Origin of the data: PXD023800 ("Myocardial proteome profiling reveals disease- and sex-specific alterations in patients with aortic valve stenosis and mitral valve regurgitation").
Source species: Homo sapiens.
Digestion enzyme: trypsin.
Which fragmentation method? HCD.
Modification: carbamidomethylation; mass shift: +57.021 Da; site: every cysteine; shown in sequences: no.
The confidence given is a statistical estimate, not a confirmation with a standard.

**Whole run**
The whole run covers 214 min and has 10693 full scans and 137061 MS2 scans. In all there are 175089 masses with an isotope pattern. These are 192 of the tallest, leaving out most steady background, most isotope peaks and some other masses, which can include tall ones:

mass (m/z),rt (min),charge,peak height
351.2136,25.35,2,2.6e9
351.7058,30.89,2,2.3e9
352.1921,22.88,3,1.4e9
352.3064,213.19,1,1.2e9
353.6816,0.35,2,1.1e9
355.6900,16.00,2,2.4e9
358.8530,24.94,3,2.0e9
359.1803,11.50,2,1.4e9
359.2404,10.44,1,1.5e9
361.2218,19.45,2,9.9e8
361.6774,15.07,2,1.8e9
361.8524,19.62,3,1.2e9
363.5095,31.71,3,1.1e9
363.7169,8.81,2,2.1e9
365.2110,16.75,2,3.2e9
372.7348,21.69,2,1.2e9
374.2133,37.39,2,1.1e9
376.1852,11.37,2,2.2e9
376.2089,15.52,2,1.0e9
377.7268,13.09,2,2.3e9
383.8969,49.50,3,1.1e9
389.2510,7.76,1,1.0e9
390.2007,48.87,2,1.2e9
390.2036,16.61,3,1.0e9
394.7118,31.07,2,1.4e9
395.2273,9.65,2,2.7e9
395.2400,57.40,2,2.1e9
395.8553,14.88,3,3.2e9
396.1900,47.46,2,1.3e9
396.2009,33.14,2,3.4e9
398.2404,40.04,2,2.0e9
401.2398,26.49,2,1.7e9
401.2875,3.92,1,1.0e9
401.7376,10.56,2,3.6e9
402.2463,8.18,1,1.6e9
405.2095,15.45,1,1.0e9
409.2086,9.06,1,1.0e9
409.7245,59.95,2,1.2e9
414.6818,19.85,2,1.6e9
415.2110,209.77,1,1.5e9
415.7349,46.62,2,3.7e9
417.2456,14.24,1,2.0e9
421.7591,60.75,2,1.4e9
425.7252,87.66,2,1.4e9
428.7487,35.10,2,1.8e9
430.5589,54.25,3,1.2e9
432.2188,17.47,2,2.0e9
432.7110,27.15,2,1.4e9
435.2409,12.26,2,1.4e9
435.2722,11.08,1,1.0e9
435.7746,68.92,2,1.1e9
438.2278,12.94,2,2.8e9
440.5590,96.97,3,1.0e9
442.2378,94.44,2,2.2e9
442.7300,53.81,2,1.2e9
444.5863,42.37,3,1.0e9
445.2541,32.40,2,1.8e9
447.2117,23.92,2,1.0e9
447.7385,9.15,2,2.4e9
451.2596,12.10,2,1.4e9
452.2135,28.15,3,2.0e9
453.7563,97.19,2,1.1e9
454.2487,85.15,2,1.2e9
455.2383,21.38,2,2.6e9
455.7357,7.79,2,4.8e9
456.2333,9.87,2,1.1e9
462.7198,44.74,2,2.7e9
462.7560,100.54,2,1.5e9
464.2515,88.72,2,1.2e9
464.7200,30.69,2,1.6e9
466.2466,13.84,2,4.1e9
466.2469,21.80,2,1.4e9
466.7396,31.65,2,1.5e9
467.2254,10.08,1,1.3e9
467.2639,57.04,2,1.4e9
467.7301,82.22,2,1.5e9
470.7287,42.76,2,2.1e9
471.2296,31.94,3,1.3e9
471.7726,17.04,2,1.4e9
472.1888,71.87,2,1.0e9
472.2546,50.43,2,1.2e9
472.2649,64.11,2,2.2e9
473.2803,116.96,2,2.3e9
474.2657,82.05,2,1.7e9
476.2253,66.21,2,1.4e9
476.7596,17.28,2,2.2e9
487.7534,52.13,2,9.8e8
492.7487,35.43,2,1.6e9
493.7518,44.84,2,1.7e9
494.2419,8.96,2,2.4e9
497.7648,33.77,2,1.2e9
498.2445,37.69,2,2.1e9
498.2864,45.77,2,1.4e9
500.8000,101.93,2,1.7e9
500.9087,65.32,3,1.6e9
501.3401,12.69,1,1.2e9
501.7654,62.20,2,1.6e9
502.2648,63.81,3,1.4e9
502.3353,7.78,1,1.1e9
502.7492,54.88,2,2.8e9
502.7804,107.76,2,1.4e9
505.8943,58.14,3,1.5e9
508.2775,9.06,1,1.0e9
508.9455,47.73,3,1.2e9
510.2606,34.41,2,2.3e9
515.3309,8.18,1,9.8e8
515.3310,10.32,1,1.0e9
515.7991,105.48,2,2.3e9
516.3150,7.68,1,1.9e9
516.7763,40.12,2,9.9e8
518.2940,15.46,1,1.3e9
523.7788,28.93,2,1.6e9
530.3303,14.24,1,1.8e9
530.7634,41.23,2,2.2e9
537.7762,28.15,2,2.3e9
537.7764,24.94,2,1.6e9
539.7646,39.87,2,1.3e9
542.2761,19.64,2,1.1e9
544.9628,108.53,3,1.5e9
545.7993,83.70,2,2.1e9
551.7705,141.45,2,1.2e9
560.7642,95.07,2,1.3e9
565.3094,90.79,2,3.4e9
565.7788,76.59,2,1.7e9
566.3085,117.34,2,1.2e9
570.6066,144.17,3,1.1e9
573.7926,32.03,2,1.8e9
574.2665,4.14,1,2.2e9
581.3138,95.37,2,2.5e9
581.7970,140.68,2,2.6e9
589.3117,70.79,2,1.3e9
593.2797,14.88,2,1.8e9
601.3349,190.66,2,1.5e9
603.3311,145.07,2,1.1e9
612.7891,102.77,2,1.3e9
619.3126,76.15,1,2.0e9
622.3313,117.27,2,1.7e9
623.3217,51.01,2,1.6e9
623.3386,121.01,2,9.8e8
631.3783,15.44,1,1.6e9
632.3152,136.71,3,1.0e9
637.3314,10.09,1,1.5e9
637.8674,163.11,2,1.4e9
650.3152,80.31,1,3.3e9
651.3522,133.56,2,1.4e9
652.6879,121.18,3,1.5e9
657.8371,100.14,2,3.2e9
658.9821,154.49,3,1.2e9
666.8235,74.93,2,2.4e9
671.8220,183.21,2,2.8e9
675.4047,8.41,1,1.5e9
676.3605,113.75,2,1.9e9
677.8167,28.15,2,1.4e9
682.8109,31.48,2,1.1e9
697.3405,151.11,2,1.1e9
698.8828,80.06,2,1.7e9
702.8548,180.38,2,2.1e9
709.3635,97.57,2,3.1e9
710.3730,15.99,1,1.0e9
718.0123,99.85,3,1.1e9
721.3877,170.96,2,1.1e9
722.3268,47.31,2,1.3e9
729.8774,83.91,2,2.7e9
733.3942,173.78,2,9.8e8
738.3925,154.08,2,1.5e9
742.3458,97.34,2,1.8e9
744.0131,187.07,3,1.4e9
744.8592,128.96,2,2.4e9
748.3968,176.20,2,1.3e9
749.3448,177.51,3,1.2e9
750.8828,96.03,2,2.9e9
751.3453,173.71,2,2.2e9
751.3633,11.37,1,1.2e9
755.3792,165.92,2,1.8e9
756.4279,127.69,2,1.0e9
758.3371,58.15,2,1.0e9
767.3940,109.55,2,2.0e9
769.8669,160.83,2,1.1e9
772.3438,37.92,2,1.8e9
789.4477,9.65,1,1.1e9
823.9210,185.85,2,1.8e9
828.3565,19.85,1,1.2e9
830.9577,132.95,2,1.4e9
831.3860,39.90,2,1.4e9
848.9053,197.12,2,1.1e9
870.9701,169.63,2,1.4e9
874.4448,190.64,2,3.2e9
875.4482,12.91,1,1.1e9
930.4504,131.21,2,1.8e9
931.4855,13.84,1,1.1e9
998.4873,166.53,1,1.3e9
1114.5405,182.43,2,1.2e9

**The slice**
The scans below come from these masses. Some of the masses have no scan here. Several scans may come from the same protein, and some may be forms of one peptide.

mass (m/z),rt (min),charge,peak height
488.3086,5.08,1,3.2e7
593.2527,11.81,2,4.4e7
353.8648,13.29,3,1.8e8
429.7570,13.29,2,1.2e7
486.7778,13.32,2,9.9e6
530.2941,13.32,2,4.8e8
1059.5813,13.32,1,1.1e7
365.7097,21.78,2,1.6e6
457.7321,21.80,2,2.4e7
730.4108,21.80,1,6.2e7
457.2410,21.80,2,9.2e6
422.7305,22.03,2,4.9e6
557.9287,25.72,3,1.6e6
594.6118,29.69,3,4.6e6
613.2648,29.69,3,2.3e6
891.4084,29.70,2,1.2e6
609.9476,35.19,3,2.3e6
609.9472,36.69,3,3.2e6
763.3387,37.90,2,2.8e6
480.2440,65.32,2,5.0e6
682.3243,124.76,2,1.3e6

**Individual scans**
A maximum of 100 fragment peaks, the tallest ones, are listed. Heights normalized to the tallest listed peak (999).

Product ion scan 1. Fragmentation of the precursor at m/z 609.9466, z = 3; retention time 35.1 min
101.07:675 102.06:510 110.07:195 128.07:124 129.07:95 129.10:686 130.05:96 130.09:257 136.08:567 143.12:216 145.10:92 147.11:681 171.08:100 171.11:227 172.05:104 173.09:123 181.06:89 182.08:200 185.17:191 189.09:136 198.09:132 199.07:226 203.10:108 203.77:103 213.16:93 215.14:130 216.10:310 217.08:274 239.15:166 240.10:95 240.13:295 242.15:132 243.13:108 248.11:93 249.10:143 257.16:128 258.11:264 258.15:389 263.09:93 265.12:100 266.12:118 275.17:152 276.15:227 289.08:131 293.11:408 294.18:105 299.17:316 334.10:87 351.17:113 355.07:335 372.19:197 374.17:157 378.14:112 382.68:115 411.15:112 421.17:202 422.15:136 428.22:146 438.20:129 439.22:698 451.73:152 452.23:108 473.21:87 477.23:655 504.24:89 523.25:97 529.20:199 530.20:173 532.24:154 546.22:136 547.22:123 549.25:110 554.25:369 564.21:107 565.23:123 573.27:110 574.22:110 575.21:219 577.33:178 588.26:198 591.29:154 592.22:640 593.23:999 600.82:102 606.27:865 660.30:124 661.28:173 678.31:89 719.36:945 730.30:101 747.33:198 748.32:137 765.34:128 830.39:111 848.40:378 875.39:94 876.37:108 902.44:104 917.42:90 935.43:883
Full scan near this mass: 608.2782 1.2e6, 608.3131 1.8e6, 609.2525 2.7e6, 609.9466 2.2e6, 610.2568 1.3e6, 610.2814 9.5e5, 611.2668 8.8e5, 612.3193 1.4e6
Best hit: QKYEESQSELESS[+27.9949]QK
Match confidence: 60%
Alternatives: QKYEESQSELES[+27.9949]SQK, probability 30%
The site of the modification is ambiguous.
Ion assignments (first sequence): [(101.07, "a1"), (102.06, "immonium E"), (129.10, "y1-H2O"), (130.09, "y1-NH3"), (136.08, "immonium Y"), (147.11, "y1"), (189.09, "internal-ES-CO"), (198.09, "internal-SQ-H2O"), (199.07, "internal-ES-H2O"), (216.10, "internal-SQ"), (217.08, "internal-ES"), (239.15, "b2-H2O"), (240.13, "b2-NH3"), (257.16, "b2"), (258.15, "y2-NH3"), (265.12, "internal-YE-CO"), (275.17, "y2"), (293.11, "internal-YE"), (372.19, "y3-H2O"), (374.17, "b6-H2O(2+)"), (422.15, "internal-YEE"), (438.20, "b7-H2O(2+)"), (477.23, "y4"), (523.25, "y9-H2O(2+)"), (532.24, "y9(2+)"), (588.26, "y5-H2O"), (606.27, "y5"), (660.30, "b5-H2O"), (661.28, "b5-NH3"), (678.31, "b5"), (719.36, "y6"), (747.33, "b6-H2O"), (748.32, "b6-NH3"), (765.34, "b6"), (830.39, "y7-H2O"), (848.40, "y7"), (875.39, "b7-H2O"), (876.37, "b7-NH3"), (917.42, "y8-H2O"), (935.43, "y8")]

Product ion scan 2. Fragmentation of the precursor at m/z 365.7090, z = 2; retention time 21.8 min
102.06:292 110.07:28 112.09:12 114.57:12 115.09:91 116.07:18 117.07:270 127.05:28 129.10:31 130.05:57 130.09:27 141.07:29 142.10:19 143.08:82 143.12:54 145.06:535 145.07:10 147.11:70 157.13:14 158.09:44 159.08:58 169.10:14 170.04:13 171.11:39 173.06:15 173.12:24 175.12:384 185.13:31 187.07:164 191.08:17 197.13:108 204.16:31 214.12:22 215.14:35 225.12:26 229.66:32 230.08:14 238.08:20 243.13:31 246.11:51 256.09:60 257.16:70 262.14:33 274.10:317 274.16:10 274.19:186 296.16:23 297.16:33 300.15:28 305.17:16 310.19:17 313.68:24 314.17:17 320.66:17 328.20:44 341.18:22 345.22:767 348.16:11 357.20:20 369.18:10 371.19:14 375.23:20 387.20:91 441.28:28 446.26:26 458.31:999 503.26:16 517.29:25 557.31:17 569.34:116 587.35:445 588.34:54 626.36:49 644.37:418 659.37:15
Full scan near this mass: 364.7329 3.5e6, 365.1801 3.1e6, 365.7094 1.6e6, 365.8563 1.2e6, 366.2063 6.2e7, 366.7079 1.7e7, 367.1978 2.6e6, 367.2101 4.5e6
Best hit: AAAAALDK
Match confidence: 90%
Ion assignments: [(115.09, "a2"), (129.10, "y1-H2O"), (130.09, "y1-NH3"), (143.08, "b2"), (147.11, "y1"), (214.12, "b3"), (262.14, "y2"), (375.23, "y3"), (446.26, "y4"), (517.29, "y5"), (588.34, "y6"), (659.37, "y7")]

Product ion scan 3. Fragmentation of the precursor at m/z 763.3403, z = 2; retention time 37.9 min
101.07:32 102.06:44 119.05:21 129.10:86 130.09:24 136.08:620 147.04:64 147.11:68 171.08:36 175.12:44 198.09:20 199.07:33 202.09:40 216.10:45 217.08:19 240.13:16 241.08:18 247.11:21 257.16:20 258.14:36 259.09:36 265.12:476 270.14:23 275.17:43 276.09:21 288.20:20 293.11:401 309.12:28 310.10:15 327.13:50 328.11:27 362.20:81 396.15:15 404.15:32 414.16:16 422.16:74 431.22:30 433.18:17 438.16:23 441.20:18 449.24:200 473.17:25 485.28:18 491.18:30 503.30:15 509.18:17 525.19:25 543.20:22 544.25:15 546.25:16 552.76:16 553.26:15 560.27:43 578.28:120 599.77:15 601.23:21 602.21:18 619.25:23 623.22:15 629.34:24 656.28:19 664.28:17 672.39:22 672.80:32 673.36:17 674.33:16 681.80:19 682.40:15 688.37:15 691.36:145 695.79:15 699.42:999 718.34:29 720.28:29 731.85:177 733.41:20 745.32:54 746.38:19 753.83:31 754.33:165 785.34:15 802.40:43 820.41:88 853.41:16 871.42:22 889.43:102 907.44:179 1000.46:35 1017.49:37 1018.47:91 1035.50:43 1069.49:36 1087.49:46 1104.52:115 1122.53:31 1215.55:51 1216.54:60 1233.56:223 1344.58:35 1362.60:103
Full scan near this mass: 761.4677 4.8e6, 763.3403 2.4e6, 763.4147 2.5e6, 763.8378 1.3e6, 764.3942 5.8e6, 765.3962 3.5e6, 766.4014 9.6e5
Best hit: YEES[-18.0106]QSELESSQK
Match confidence: 90%
Ion assignments: [(101.07, "immonium Q"), (102.06, "immonium E"), (129.10, "y1-H2O"), (130.09, "y1-NH3"), (136.08, "immonium Y"), (147.11, "y1"), (171.08, "internal-ES[-18.0106]-CO"), (198.09, "internal-S[-18.0106]Q"), (199.07, "internal-ES[-18.0106]"), (216.10, "internal-QS"), (217.08, "internal-SE"), (241.08, "internal-EE-H2O"), (257.16, "y2-H2O"), (258.14, "y2-NH3"), (259.09, "internal-EE"), (265.12, "a2"), (275.17, "y2"), (293.11, "b2"), (309.12, "internal-ES[-18.0106]Q-H2O"), (310.10, "internal-EES[-18.0106]-H2O"), (327.13, "internal-ES[-18.0106]Q"), (328.11, "internal-EES[-18.0106]"), (362.20, "y3"), (404.15, "b3-H2O"), (414.16, "internal-ES[-18.0106]QS"), (422.16, "b3"), (431.22, "y4-H2O"), (449.24, "y4"), (473.17, "b4-H2O"), (491.18, "b4"), (544.25, "y10-NH3(2+)"), (552.76, "y10(2+)"), (560.27, "y5-H2O"), (578.28, "y5"), (601.23, "b5-H2O"), (602.21, "b5-NH3"), (672.80, "y12-H2O(2+)"), (673.36, "y6-H2O"), (681.80, "y12(2+)"), (691.36, "y6"), (754.33, "prec-H2O(2+)"), (802.40, "y7-H2O"), (820.41, "y7"), (889.43, "y8-H2O"), (907.44, "y8"), (1017.49, "y9-H2O"), (1018.47, "y9-NH3"), (1035.50, "y9"), (1087.49, "y10-NH3"), (1104.52, "y10"), (1215.55, "y11-H2O"), (1216.54, "y11-NH3"), (1233.56, "y11"), (1344.58, "y12-H2O"), (1362.60, "y12")]

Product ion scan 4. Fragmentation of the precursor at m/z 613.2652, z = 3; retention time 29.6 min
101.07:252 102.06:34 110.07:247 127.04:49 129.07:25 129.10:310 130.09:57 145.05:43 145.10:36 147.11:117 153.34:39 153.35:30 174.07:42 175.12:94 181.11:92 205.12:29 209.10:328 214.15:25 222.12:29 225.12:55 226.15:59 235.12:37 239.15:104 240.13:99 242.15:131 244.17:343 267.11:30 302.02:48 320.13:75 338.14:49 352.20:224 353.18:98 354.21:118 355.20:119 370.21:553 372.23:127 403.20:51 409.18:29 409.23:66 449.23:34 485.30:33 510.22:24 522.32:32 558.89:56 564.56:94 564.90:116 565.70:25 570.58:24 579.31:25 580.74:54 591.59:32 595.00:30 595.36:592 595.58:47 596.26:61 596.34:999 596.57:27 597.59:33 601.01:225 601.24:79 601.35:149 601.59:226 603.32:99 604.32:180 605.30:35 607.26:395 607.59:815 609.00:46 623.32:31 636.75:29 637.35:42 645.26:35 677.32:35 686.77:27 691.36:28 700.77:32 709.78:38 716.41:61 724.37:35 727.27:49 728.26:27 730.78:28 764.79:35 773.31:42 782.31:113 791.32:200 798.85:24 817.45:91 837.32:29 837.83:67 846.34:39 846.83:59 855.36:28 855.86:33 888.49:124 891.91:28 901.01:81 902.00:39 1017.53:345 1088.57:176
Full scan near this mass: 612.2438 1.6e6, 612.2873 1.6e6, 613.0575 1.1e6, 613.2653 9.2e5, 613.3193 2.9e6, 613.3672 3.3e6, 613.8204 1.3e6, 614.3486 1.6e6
Relative to scan 3, the neutral mass is about 312.11 Da heavier. Recurring here: scan 3's y1, y4 and y6.
Best hit: QKYEESQSELESSQK, carrying a calcium ion in place of two protons (+37.947 Da) at an undetermined site
Match confidence: 65%
Ion assignments: [(101.07, "a1"), (102.06, "immonium E"), (129.10, "y1-H2O"), (130.09, "y1-NH3"), (147.11, "y1"), (225.12, "y4(2+)"), (239.15, "b2-H2O"), (240.13, "b2-NH3"), (403.20, "b3-NH3"), (449.23, "y4"), (565.70, "b9-NH3(2+)"), (580.74, "y10(2+)"), (607.26, "prec-H2O(3+)"), (607.59, "prec-NH3(3+)"), (636.75, "y11-NH3(2+)"), (645.26, "y11(2+)"), (691.36, "y6"), (700.77, "y12-H2O(2+)"), (709.78, "y12(2+)"), (773.31, "b13-H2O(2+)"), (782.31, "b13(2+)"), (791.32, "y13(2+)"), (837.32, "b14-H2O(2+)"), (837.83, "b14-NH3(2+)"), (846.34, "b14(2+)"), (846.83, "b14(2+) isotope"), (855.36, "y14(2+)"), (855.86, "y14(2+) isotope")]

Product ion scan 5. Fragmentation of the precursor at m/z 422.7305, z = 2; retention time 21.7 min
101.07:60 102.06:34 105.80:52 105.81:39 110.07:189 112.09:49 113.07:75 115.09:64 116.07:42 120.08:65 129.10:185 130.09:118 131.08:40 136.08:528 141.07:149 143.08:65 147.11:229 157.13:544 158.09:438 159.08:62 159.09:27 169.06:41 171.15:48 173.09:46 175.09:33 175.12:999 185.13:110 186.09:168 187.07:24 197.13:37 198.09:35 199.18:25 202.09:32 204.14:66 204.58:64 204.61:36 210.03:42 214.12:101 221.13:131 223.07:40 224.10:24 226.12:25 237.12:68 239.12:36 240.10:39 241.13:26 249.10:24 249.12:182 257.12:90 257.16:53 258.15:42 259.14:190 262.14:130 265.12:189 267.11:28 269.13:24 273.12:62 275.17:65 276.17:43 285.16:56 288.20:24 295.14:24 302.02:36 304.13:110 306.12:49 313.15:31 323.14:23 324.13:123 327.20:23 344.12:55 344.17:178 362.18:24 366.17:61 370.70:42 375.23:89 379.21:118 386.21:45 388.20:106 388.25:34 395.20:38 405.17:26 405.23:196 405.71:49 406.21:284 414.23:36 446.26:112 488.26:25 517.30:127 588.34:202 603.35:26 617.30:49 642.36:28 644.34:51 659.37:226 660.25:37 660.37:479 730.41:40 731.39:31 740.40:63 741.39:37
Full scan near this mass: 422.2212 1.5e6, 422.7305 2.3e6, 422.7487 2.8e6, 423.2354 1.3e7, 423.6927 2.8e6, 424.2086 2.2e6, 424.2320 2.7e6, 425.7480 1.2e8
Against scan 2, the neutral mass is about 114.04 Da heavier. Recurring here: scan 2's y1, y2, y3, y4, y5, y6 and y7. Moved by the same mass: that scan's b2 to 257.12 (b3 here).
Best hit: NAAAAALDK
Match confidence: 99%
Ion assignments: [(129.10, "y1-H2O"), (130.09, "y1-NH3"), (147.11, "y1"), (158.09, "a2"), (169.06, "b2-NH3"), (186.09, "b2"), (214.12, "internal-AAA"), (239.12, "b3-H2O"), (240.10, "b3-NH3"), (257.12, "b3"), (262.14, "y2"), (285.16, "internal-AAAA"), (327.20, "internal-AAAL"), (375.23, "y3"), (446.26, "y4"), (517.30, "y5"), (588.34, "y6"), (659.37, "y7"), (730.41, "y8")]

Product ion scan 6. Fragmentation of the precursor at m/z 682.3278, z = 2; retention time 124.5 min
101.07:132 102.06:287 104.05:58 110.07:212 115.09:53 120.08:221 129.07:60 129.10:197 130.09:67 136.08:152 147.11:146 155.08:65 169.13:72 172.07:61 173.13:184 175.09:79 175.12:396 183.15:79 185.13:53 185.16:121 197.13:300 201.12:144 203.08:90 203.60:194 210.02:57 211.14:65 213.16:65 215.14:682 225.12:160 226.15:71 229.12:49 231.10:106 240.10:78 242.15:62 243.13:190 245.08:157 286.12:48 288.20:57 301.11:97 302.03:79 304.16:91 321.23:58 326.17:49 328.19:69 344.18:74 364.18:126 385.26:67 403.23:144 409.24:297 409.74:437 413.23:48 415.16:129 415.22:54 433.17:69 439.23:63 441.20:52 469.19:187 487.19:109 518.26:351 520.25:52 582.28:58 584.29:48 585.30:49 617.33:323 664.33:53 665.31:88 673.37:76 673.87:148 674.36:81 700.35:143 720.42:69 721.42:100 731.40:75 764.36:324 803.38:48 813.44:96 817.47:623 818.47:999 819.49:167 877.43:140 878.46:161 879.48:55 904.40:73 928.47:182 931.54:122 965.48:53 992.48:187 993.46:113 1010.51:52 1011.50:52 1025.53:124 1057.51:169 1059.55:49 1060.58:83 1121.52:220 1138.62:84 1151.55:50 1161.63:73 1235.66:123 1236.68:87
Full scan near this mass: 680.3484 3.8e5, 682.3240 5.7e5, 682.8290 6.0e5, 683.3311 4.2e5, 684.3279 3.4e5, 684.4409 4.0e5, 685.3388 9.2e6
Best hit: EIEDLM[+15.9949]VDVER
Match confidence: 99%
Ion assignments: [(102.06, "a1"), (104.05, "immonium M"), (175.12, "y1"), (215.14, "a2"), (225.12, "b2-H2O"), (243.13, "b2"), (304.16, "y2"), (344.18, "a3"), (403.23, "y3"), (439.23, "y7(2+)"), (469.19, "b4-H2O"), (518.26, "y4"), (582.28, "b5-H2O"), (617.33, "y5"), (764.36, "y6"), (877.43, "y7"), (928.47, "y8-CH4SO"), (992.48, "y8"), (1057.51, "y9-CH4SO"), (1121.52, "y9")]

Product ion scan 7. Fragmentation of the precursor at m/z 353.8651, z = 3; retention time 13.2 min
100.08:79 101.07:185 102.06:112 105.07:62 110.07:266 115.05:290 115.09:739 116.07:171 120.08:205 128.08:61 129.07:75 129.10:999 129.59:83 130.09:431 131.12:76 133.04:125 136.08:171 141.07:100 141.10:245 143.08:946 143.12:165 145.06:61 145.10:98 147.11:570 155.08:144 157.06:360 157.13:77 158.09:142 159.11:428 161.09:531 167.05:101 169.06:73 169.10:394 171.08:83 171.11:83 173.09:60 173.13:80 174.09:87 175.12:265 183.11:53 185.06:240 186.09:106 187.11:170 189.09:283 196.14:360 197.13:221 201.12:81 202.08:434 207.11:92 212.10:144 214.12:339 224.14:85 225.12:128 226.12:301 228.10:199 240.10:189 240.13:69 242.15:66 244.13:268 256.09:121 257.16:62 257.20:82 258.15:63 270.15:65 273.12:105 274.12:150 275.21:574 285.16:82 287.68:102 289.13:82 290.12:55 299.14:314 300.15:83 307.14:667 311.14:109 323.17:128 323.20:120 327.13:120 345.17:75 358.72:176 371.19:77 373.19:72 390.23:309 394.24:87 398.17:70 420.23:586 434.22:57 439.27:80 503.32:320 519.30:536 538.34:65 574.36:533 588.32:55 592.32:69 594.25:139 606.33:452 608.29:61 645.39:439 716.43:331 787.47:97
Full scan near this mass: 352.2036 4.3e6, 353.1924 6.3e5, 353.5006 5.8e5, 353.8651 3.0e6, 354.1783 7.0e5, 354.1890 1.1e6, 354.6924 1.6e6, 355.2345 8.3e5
Best hit: SNAAAAALDKK
Match confidence: 99%
Ion assignments: [(129.10, "y1-H2O"), (129.59, "y2-NH3(2+)"), (130.09, "y1-NH3"), (147.11, "y1"), (174.09, "a2"), (185.06, "b2-NH3"), (187.11, "y3-NH3(2+)"), (202.08, "b2"), (214.12, "internal-AAA"), (256.09, "b3-NH3"), (257.20, "y2-H2O"), (273.12, "b3"), (275.21, "y2"), (285.16, "internal-AAAA"), (287.68, "y5(2+)"), (300.15, "internal-ALD"), (323.20, "y6(2+)"), (327.13, "b4-NH3"), (358.72, "y7(2+)"), (371.19, "internal-AALD"), (390.23, "y3"), (394.24, "y8(2+)"), (398.17, "b5-NH3"), (503.32, "y4"), (574.36, "y5"), (645.39, "y6"), (716.43, "y7"), (787.47, "y8")]

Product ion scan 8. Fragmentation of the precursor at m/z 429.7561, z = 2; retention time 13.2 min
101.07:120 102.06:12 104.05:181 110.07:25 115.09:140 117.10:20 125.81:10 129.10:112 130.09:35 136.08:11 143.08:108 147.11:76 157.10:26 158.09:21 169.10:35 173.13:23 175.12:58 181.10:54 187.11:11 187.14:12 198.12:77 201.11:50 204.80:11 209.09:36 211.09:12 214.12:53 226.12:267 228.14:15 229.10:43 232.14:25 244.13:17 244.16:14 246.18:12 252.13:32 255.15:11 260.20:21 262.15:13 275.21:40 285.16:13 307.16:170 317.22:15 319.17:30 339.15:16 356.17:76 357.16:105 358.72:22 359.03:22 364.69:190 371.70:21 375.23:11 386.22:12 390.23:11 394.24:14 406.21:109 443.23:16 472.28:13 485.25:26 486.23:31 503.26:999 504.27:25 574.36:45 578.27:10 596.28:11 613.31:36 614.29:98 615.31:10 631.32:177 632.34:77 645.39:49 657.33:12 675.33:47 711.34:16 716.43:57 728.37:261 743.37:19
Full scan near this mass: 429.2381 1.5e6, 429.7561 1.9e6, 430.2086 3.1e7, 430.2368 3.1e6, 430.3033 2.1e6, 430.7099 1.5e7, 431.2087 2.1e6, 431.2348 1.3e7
Compared with scan 2, this peptide measures about 128.09 Da heavier. Shared peaks include that scan's b2, b3 and y1. Moved by the same mass: that scan's y2 to 390.23 (y3 here), y4 to 574.36 (y5 here), y5 to 645.39 (y6 here), y6 to 716.43 (y7 here).
Best hit: AAAAALDKK
Match confidence: 90%
Ion assignments: [(115.09, "a2"), (129.10, "y1-H2O"), (130.09, "y1-NH3"), (143.08, "b2"), (147.11, "y1"), (214.12, "b3"), (275.21, "y2"), (285.16, "b4"), (358.72, "y7(2+)"), (390.23, "y3"), (394.24, "y8(2+)"), (574.36, "y5"), (645.39, "y6"), (716.43, "y7")]

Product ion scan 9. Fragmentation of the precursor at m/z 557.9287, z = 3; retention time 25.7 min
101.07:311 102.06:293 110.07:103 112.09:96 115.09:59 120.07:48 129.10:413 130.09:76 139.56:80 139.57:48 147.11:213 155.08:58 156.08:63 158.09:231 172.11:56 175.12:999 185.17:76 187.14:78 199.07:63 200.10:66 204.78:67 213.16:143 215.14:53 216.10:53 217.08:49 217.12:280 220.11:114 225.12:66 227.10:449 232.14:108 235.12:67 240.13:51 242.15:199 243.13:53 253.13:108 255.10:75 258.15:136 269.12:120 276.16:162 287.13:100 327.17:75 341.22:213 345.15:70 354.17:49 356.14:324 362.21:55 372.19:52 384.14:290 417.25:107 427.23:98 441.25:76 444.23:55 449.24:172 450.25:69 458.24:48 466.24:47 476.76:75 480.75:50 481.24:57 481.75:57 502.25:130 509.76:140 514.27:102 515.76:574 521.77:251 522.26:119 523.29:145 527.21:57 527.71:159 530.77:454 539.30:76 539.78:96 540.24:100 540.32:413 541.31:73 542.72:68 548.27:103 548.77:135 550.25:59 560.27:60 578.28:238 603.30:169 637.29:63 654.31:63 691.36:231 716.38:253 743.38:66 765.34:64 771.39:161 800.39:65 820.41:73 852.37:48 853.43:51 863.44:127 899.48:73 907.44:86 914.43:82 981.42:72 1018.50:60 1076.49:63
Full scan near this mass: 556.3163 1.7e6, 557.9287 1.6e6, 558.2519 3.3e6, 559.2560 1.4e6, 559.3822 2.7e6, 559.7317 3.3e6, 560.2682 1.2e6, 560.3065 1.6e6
Relative to scan 3, the neutral mass is about 146.10 Da heavier. Recurring here: that scan's y1, y3, y4, y5, y6, y7 and y8. Moved by the same mass: scan 3's b4 to 637.29 (b5 here).
Best hit: KYEESQSELESSQK
Match confidence: 90%
Ion assignments: [(101.07, "immonium Q"), (102.06, "immonium E"), (129.10, "y1-H2O"), (130.09, "y1-NH3"), (147.11, "y1"), (225.12, "y4(2+)"), (258.15, "y2-NH3"), (362.21, "y3"), (449.24, "y4"), (522.26, "a4"), (550.25, "b4"), (560.27, "y5-H2O"), (578.28, "y5"), (637.29, "b5"), (691.36, "y6"), (765.34, "b6"), (820.41, "y7"), (852.37, "b7"), (907.44, "y8"), (981.42, "b8"), (1076.49, "b9-H2O")]

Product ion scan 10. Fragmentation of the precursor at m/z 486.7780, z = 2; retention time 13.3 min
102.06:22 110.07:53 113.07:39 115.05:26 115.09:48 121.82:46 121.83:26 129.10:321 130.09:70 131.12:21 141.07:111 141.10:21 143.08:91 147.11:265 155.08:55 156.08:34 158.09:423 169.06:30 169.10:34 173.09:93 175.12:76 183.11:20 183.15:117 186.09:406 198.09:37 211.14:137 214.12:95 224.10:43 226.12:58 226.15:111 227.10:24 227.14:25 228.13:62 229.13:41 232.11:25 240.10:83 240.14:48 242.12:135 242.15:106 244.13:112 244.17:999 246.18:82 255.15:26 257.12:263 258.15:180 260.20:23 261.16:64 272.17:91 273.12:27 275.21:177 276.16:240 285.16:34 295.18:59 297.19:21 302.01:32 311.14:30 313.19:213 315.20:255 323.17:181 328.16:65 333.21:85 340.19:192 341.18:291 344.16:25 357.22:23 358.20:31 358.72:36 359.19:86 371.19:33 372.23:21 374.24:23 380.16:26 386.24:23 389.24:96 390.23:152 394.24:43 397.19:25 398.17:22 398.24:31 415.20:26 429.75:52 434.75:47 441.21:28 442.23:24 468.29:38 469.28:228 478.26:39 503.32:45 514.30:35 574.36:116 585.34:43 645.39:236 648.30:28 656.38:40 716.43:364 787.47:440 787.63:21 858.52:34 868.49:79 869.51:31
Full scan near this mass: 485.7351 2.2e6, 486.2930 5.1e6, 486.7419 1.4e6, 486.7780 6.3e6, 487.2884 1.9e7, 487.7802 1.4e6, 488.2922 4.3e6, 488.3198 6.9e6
Compared with scan 7, this peptide measures about 87.03 Da lighter. The two peak together, so the shorter may have broken off the longer in the ion source. Recurring here: that scan's y3, y4, y5, y6, y7, y7(2+), y8 and y8(2+). Moved by the same mass: scan 7's b3 to 186.09 (b2 here).
Best hit: NAAAAALDKK
Match confidence: 99%
Ion assignments: [(129.10, "y1-H2O"), (130.09, "y1-NH3"), (147.11, "y1"), (158.09, "a2"), (169.06, "b2-NH3"), (186.09, "b2"), (214.12, "internal-AAA"), (229.13, "a3"), (240.10, "b3-NH3"), (257.12, "b3"), (275.21, "y2"), (285.16, "internal-AAAA"), (311.14, "b4-NH3"), (328.16, "b4"), (358.72, "y7(2+)"), (371.19, "internal-AALD"), (372.23, "y3-H2O"), (390.23, "y3"), (394.24, "y8(2+)"), (429.75, "y9(2+)"), (478.26, "prec-NH3(2+)"), (503.32, "y4"), (574.36, "y5"), (645.39, "y6"), (716.43, "y7"), (787.47, "y8")]

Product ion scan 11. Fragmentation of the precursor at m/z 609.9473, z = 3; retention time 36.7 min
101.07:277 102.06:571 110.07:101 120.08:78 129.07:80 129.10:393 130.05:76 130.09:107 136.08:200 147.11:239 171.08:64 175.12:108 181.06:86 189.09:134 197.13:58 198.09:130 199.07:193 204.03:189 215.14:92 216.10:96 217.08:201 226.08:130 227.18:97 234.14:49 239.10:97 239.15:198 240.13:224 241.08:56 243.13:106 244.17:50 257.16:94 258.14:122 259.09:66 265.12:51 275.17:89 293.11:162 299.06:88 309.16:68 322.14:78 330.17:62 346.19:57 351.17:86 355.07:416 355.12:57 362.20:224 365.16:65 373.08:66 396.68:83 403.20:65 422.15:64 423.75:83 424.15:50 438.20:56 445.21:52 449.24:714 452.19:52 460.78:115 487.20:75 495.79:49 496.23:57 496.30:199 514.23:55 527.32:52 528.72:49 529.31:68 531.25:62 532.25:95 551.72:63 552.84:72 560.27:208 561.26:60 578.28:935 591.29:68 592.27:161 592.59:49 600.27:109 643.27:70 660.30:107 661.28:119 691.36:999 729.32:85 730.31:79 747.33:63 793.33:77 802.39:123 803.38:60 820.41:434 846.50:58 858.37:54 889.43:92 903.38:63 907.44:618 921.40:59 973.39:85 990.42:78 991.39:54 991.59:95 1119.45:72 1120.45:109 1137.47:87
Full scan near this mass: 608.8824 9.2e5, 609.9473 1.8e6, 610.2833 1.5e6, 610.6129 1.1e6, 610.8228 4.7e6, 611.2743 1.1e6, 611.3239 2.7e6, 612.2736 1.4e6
Against scan 9, this peptide measures about 156.06 Da heavier. Shared peaks include that scan's y1, y3, y4, y5, y6, y7 and y8. Moved by the same mass: scan 9's b5 to 793.33 (b6 here), b6 to 921.40 (b7 here), b8 to 1137.47 (b9 here).
Best hit: QKYEES[+27.9949]QSELESSQK
Match confidence: 90%
Ion assignments: [(101.07, "a1"), (102.06, "immonium E"), (129.10, "y1-H2O"), (130.09, "y1-NH3"), (136.08, "immonium Y"), (147.11, "y1"), (189.09, "internal-SE-CO"), (198.09, "internal-QS-H2O"), (199.07, "internal-SE-H2O"), (215.14, "internal-EL-CO"), (216.10, "internal-QS"), (217.08, "internal-SE"), (239.15, "b2-H2O"), (240.13, "b2-NH3"), (241.08, "internal-EE-H2O"), (243.13, "internal-EL"), (257.16, "b2"), (258.14, "y2-NH3"), (259.09, "internal-EE"), (265.12, "internal-YE-CO"), (275.17, "y2"), (293.11, "internal-YE"), (330.17, "internal-SEL"), (346.19, "y6(2+)"), (362.20, "y3"), (403.20, "b3-NH3"), (422.15, "internal-YEE"), (449.24, "y4"), (452.19, "b7-H2O(2+)"), (531.25, "b4-H2O"), (532.25, "b4-NH3"), (560.27, "y5-H2O"), (578.28, "y5"), (660.30, "b5-H2O"), (661.28, "b5-NH3"), (691.36, "y6"), (793.33, "b6"), (802.39, "y7-H2O"), (803.38, "y7-NH3"), (820.41, "y7"), (889.43, "y8-H2O"), (903.38, "b7-H2O"), (907.44, "y8"), (921.40, "b7"), (990.42, "b8-H2O"), (991.39, "b8-NH3"), (1119.45, "b9-H2O"), (1120.45, "b9-NH3"), (1137.47, "b9")]

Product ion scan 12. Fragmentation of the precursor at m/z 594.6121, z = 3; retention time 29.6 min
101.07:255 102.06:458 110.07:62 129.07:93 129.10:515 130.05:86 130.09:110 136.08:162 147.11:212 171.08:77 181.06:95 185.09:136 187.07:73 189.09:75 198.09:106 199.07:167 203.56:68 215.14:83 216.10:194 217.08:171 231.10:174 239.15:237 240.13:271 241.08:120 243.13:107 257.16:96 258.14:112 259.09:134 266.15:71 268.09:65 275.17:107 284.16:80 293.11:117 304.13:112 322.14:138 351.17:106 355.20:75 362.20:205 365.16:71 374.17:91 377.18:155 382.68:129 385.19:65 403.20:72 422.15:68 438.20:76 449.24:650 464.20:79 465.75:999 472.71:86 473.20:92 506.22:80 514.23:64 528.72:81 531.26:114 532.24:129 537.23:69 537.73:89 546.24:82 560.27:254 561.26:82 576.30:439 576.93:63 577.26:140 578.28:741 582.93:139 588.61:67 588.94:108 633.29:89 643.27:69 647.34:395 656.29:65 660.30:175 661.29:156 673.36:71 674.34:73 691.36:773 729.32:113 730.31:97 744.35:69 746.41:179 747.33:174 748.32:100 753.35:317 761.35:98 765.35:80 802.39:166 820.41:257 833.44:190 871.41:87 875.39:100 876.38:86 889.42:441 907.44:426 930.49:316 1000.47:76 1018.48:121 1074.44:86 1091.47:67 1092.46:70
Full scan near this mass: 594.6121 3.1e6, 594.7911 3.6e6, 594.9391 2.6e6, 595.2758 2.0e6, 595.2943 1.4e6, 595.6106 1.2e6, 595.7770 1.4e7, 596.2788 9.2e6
Best hit: QKYEES[-18.0106]QSELESSQK
Match confidence: 35%
Alternatives: QKYEE[-18.0106]SQSELESSQK, probability 30%; QKYE[-18.0106]ESQSELESSQK, probability 20%
The site of the modification is ambiguous.
Ion assignments (first sequence): [(101.07, "a1"), (102.06, "immonium E"), (129.10, "y1-H2O"), (130.09, "y1-NH3"), (136.08, "immonium Y"), (147.11, "y1"), (171.08, "internal-ES[-18.0106]-CO"), (181.06, "internal-ES[-18.0106]-H2O"), (189.09, "internal-SE-CO"), (198.09, "internal-S[-18.0106]Q"), (199.07, "internal-ES[-18.0106]"), (215.14, "internal-EL-CO"), (216.10, "internal-QS"), (217.08, "internal-SE"), (231.10, "internal-EE-CO"), (239.15, "b2-H2O"), (240.13, "b2-NH3"), (241.08, "internal-EE-H2O"), (243.13, "internal-EL"), (257.16, "b2"), (258.14, "y2-NH3"), (259.09, "internal-EE"), (275.17, "y2"), (293.11, "internal-YE"), (362.20, "y3"), (365.16, "b6-H2O(2+)"), (374.17, "b6(2+)"), (403.20, "b3-NH3"), (438.20, "b7(2+)"), (449.24, "y4"), (472.71, "b8-H2O(2+)"), (473.20, "b8-NH3(2+)"), (531.26, "b4-H2O"), (532.24, "b4-NH3"), (537.23, "b9-H2O(2+)"), (537.73, "b9-NH3(2+)"), (546.24, "b9(2+)"), (560.27, "y5-H2O"), (578.28, "y5"), (588.61, "prec-H2O(3+)"), (588.94, "prec-NH3(3+)"), (660.30, "b5-H2O"), (661.29, "b5-NH3"), (673.36, "y6-H2O"), (674.34, "y6-NH3"), (691.36, "y6"), (729.32, "b6-H2O"), (730.31, "b6-NH3"), (747.33, "b6"), (802.39, "y7-H2O"), (820.41, "y7"), (875.39, "b7"), (889.42, "y8-H2O"), (907.44, "y8"), (1018.48, "y9-NH3"), (1074.44, "b9-NH3"), (1091.47, "b9")]

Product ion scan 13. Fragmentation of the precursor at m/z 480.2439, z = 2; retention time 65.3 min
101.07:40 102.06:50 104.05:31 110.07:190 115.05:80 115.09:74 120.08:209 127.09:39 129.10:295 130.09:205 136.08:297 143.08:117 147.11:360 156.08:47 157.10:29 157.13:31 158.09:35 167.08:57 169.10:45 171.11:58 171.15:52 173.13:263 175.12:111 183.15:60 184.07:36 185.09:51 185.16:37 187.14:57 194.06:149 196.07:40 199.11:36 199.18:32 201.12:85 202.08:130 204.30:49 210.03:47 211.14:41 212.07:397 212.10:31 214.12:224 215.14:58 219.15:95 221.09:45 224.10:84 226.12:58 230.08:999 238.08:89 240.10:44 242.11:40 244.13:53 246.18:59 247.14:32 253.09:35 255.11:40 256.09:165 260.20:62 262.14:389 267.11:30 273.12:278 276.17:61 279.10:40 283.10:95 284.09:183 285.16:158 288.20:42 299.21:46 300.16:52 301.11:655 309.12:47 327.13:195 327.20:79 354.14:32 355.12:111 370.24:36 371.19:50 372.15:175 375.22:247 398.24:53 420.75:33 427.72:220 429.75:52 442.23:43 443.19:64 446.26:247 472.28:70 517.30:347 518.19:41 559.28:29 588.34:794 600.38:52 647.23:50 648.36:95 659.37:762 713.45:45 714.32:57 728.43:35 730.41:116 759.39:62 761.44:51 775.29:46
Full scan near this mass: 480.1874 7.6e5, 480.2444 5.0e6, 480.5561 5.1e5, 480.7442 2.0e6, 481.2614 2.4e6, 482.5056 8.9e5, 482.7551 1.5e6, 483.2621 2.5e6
Relative to scan 5, this peptide measures about 115.03 Da heavier. Recurring here: that scan's y1, y2, y3, y4, y5, y6, y7 and y8. Moved by the same mass: that scan's b2 to 301.11 (b3 here), b3 to 372.15 (b4 here).
Best hit: [+27.9949]-SNAAAAALDK
Match confidence: 80%
Alternatives: S[+27.9949]NAAAAALDK, probability 5%
The site of the modification is ambiguous.
Ion assignments (first sequence): [(115.09, "internal-AA-CO"), (129.10, "y1-H2O"), (130.09, "y1-NH3"), (143.08, "internal-AA"), (147.11, "y1"), (202.08, "a2"), (212.07, "b2-H2O"), (214.12, "internal-AAA"), (230.08, "b2"), (244.13, "y2-H2O"), (262.14, "y2"), (273.12, "a3"), (283.10, "b3-H2O"), (284.09, "b3-NH3"), (285.16, "internal-AAAA"), (300.16, "internal-ALD"), (301.11, "b3"), (327.20, "internal-AAAL"), (354.14, "b4-H2O"), (355.12, "b4-NH3"), (371.19, "internal-AALD"), (372.15, "b4"), (375.22, "y3"), (443.19, "b5"), (446.26, "y4"), (517.30, "y5"), (588.34, "y6"), (659.37, "y7"), (730.41, "y8")]

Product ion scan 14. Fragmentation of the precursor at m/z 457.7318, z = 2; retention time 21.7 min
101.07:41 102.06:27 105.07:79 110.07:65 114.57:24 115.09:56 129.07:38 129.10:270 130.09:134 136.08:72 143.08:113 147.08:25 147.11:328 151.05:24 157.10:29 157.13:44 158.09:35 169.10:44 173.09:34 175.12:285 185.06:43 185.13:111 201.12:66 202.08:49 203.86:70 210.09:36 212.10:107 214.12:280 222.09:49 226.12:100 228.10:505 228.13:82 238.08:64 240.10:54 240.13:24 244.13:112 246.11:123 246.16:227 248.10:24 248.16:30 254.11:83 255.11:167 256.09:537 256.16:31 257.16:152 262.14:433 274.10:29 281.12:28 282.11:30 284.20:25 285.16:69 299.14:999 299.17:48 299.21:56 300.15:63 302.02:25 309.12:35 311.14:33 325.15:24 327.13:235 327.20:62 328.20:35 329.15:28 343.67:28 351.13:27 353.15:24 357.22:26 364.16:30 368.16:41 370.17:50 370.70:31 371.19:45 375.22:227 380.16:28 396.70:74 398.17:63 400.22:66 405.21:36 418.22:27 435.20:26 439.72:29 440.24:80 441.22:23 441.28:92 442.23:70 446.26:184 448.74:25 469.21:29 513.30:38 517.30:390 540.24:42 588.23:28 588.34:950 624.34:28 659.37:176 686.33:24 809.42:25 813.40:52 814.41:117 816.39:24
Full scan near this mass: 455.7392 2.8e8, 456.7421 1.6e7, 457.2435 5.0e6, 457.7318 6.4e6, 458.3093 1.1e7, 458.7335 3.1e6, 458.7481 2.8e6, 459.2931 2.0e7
Against scan 5, the neutral mass is about 70.00 Da heavier. Shared peaks include that scan's y1, y2, y3, y4, y5, y6 and y7. Moved by the same mass: scan 5's b2 to 256.09 (b3 here), b3 to 327.13 (b4 here).
Best hit: SN[-17.0265]AAAAALDK
Match confidence: 60%
Ion assignments: [(115.09, "internal-AA-CO"), (129.10, "y1-H2O"), (130.09, "y1-NH3"), (143.08, "internal-AA"), (147.11, "y1"), (157.13, "internal-AL-CO"), (185.06, "b2"), (185.13, "internal-AL"), (214.12, "internal-AAA"), (228.10, "a3"), (238.08, "b3-H2O"), (240.10, "internal-N[-17.0265]AA"), (244.13, "y2-H2O"), (256.09, "b3"), (256.16, "internal-AAL"), (262.14, "y2"), (285.16, "internal-AAAA"), (299.14, "a4"), (309.12, "b4-H2O"), (311.14, "internal-N[-17.0265]AAA"), (327.13, "b4"), (357.22, "y3-H2O"), (370.17, "a5"), (371.19, "internal-AALD"), (375.22, "y3"), (380.16, "b5-H2O"), (398.17, "b5"), (405.21, "y9-H2O(2+)"), (446.26, "y4"), (469.21, "b6"), (517.30, "y5"), (540.24, "b7"), (588.34, "y6"), (659.37, "y7"), (809.42, "y9-H2O")]

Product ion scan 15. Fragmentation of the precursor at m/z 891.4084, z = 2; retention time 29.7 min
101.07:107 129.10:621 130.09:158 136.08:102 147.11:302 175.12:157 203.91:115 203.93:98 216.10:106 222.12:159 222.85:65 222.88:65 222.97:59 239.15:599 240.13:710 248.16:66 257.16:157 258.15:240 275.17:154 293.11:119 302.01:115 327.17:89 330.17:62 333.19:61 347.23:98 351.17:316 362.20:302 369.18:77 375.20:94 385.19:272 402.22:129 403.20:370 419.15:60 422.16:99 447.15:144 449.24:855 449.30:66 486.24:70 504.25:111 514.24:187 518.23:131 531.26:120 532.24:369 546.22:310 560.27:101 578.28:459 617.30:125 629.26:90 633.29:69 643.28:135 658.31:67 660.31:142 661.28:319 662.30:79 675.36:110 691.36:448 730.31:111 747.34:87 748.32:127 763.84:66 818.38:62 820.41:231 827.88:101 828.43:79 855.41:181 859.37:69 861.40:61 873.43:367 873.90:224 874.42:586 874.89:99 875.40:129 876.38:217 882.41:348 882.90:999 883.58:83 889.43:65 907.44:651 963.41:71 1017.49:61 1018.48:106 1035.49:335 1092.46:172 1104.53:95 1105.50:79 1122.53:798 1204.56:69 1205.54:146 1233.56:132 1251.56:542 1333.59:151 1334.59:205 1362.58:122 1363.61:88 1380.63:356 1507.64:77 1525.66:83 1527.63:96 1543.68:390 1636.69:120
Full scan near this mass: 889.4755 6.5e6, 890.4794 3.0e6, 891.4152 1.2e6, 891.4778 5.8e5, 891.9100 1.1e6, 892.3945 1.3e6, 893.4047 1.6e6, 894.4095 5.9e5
Best hit: no peptide assigned

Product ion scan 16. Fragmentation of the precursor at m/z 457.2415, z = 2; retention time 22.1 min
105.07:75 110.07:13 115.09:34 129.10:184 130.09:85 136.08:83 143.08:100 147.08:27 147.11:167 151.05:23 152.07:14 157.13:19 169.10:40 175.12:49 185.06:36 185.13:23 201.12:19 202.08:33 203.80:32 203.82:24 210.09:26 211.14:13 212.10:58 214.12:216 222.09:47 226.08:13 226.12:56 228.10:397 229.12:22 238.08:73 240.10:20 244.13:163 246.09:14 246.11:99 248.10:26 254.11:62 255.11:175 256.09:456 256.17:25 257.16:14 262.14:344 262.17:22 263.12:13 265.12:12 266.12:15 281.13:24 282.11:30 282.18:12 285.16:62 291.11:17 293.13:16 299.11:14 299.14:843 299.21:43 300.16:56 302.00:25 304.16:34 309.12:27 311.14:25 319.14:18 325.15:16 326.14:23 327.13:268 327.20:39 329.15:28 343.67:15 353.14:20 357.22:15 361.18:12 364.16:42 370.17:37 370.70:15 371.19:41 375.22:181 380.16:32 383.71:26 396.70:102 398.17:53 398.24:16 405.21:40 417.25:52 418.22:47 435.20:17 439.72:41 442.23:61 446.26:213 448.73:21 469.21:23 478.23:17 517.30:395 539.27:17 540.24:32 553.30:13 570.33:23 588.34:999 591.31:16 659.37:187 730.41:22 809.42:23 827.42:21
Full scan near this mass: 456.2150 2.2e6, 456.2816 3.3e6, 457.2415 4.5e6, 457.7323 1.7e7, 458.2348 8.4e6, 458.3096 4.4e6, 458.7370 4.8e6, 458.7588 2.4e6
Relative to scan 5, this peptide measures about 69.02 Da heavier. Recurring here: scan 5's y1, y2, y3, y4, y5, y6, y7 and y8. Shifted by that mass: scan 5's b2 to 255.11 (b3 here), b3 to 326.14 (b4 here).
Best hit: S[-18.0106]NAAAAALDK
Match confidence: 80%
Ion assignments: [(129.10, "y1-H2O"), (130.09, "y1-NH3"), (147.11, "y1"), (214.12, "internal-AAA"), (238.08, "b3-NH3"), (244.13, "y2-H2O"), (255.11, "b3"), (256.17, "internal-AAL"), (262.14, "y2"), (285.16, "internal-AAAA"), (300.16, "internal-ALD"), (309.12, "b4-NH3"), (326.14, "b4"), (327.20, "internal-AAAL"), (357.22, "y3-H2O"), (371.19, "internal-AALD"), (375.22, "y3"), (380.16, "b5-NH3"), (446.26, "y4"), (448.73, "prec-NH3(2+)"), (517.30, "y5"), (570.33, "y6-H2O"), (588.34, "y6"), (659.37, "y7"), (730.41, "y8"), (827.42, "y9-NH3")]

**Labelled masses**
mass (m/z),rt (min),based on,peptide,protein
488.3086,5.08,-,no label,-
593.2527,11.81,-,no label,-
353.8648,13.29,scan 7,SNAAAAALDKK,MYH7 (or a close relative)
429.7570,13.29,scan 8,AAAAALDKK,MYH7 (or a close relative)
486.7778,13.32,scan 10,NAAAAALDKK,MYH7 (or a close relative)
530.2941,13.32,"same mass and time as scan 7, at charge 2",SNAAAAALDKK,MYH7 (or a close relative)
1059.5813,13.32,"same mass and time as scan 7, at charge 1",SNAAAAALDKK,MYH7 (or a close relative)
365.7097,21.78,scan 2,AAAAALDK,MYH7 (or a close relative)
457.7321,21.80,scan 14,SN[-17.0265]AAAAALDK (uncertain),"MYH7 (or a close relative), if the peptide is right"
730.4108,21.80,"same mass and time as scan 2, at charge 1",AAAAALDK,MYH7 (or a close relative)
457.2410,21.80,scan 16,S[-18.0106]NAAAAALDK (uncertain),"MYH7 (or a close relative), if the peptide is right"
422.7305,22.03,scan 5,NAAAAALDK,MYH7 (or a close relative)
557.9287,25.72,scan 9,KYEESQSELESSQK,MYH7 (or a close relative)
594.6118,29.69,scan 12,QKYEES[-18.0106]QSELESSQK (site uncertain),MYH7 (or a close relative)
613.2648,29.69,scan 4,"QKYEESQSELESSQK plus a calcium ion in place of two protons (+37.947 Da), site not determined (uncertain)","MYH7 (or a close relative), if the peptide is right"
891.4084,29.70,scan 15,no label,-
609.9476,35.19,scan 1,QKYEESQSELESS[+27.9949]QK (site uncertain),MYH7 (or a close relative)
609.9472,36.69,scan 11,QKYEES[+27.9949]QSELESSQK,MYH7 (or a close relative)
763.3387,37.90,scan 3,YEES[-18.0106]QSELESSQK,MYH7 (or a close relative)
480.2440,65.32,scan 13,[+27.9949]-SNAAAAALDK (site uncertain),MYH7 (or a close relative)
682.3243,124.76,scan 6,EIEDLM[+15.9949]VDVER,MYH7 (or a close relative)

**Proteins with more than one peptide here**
- Scans 1, 2, 3, 5, 6, 7, 8, 9, 10, 11, 12 and 13: 10 peptides of Myosin-7 (MYH7, P12883). These scans cover residues 1424-1445 and 1458-1472 of its 1935 residues. Each could also come from a close relative. Scans 4, 14 and 16 may belong here too.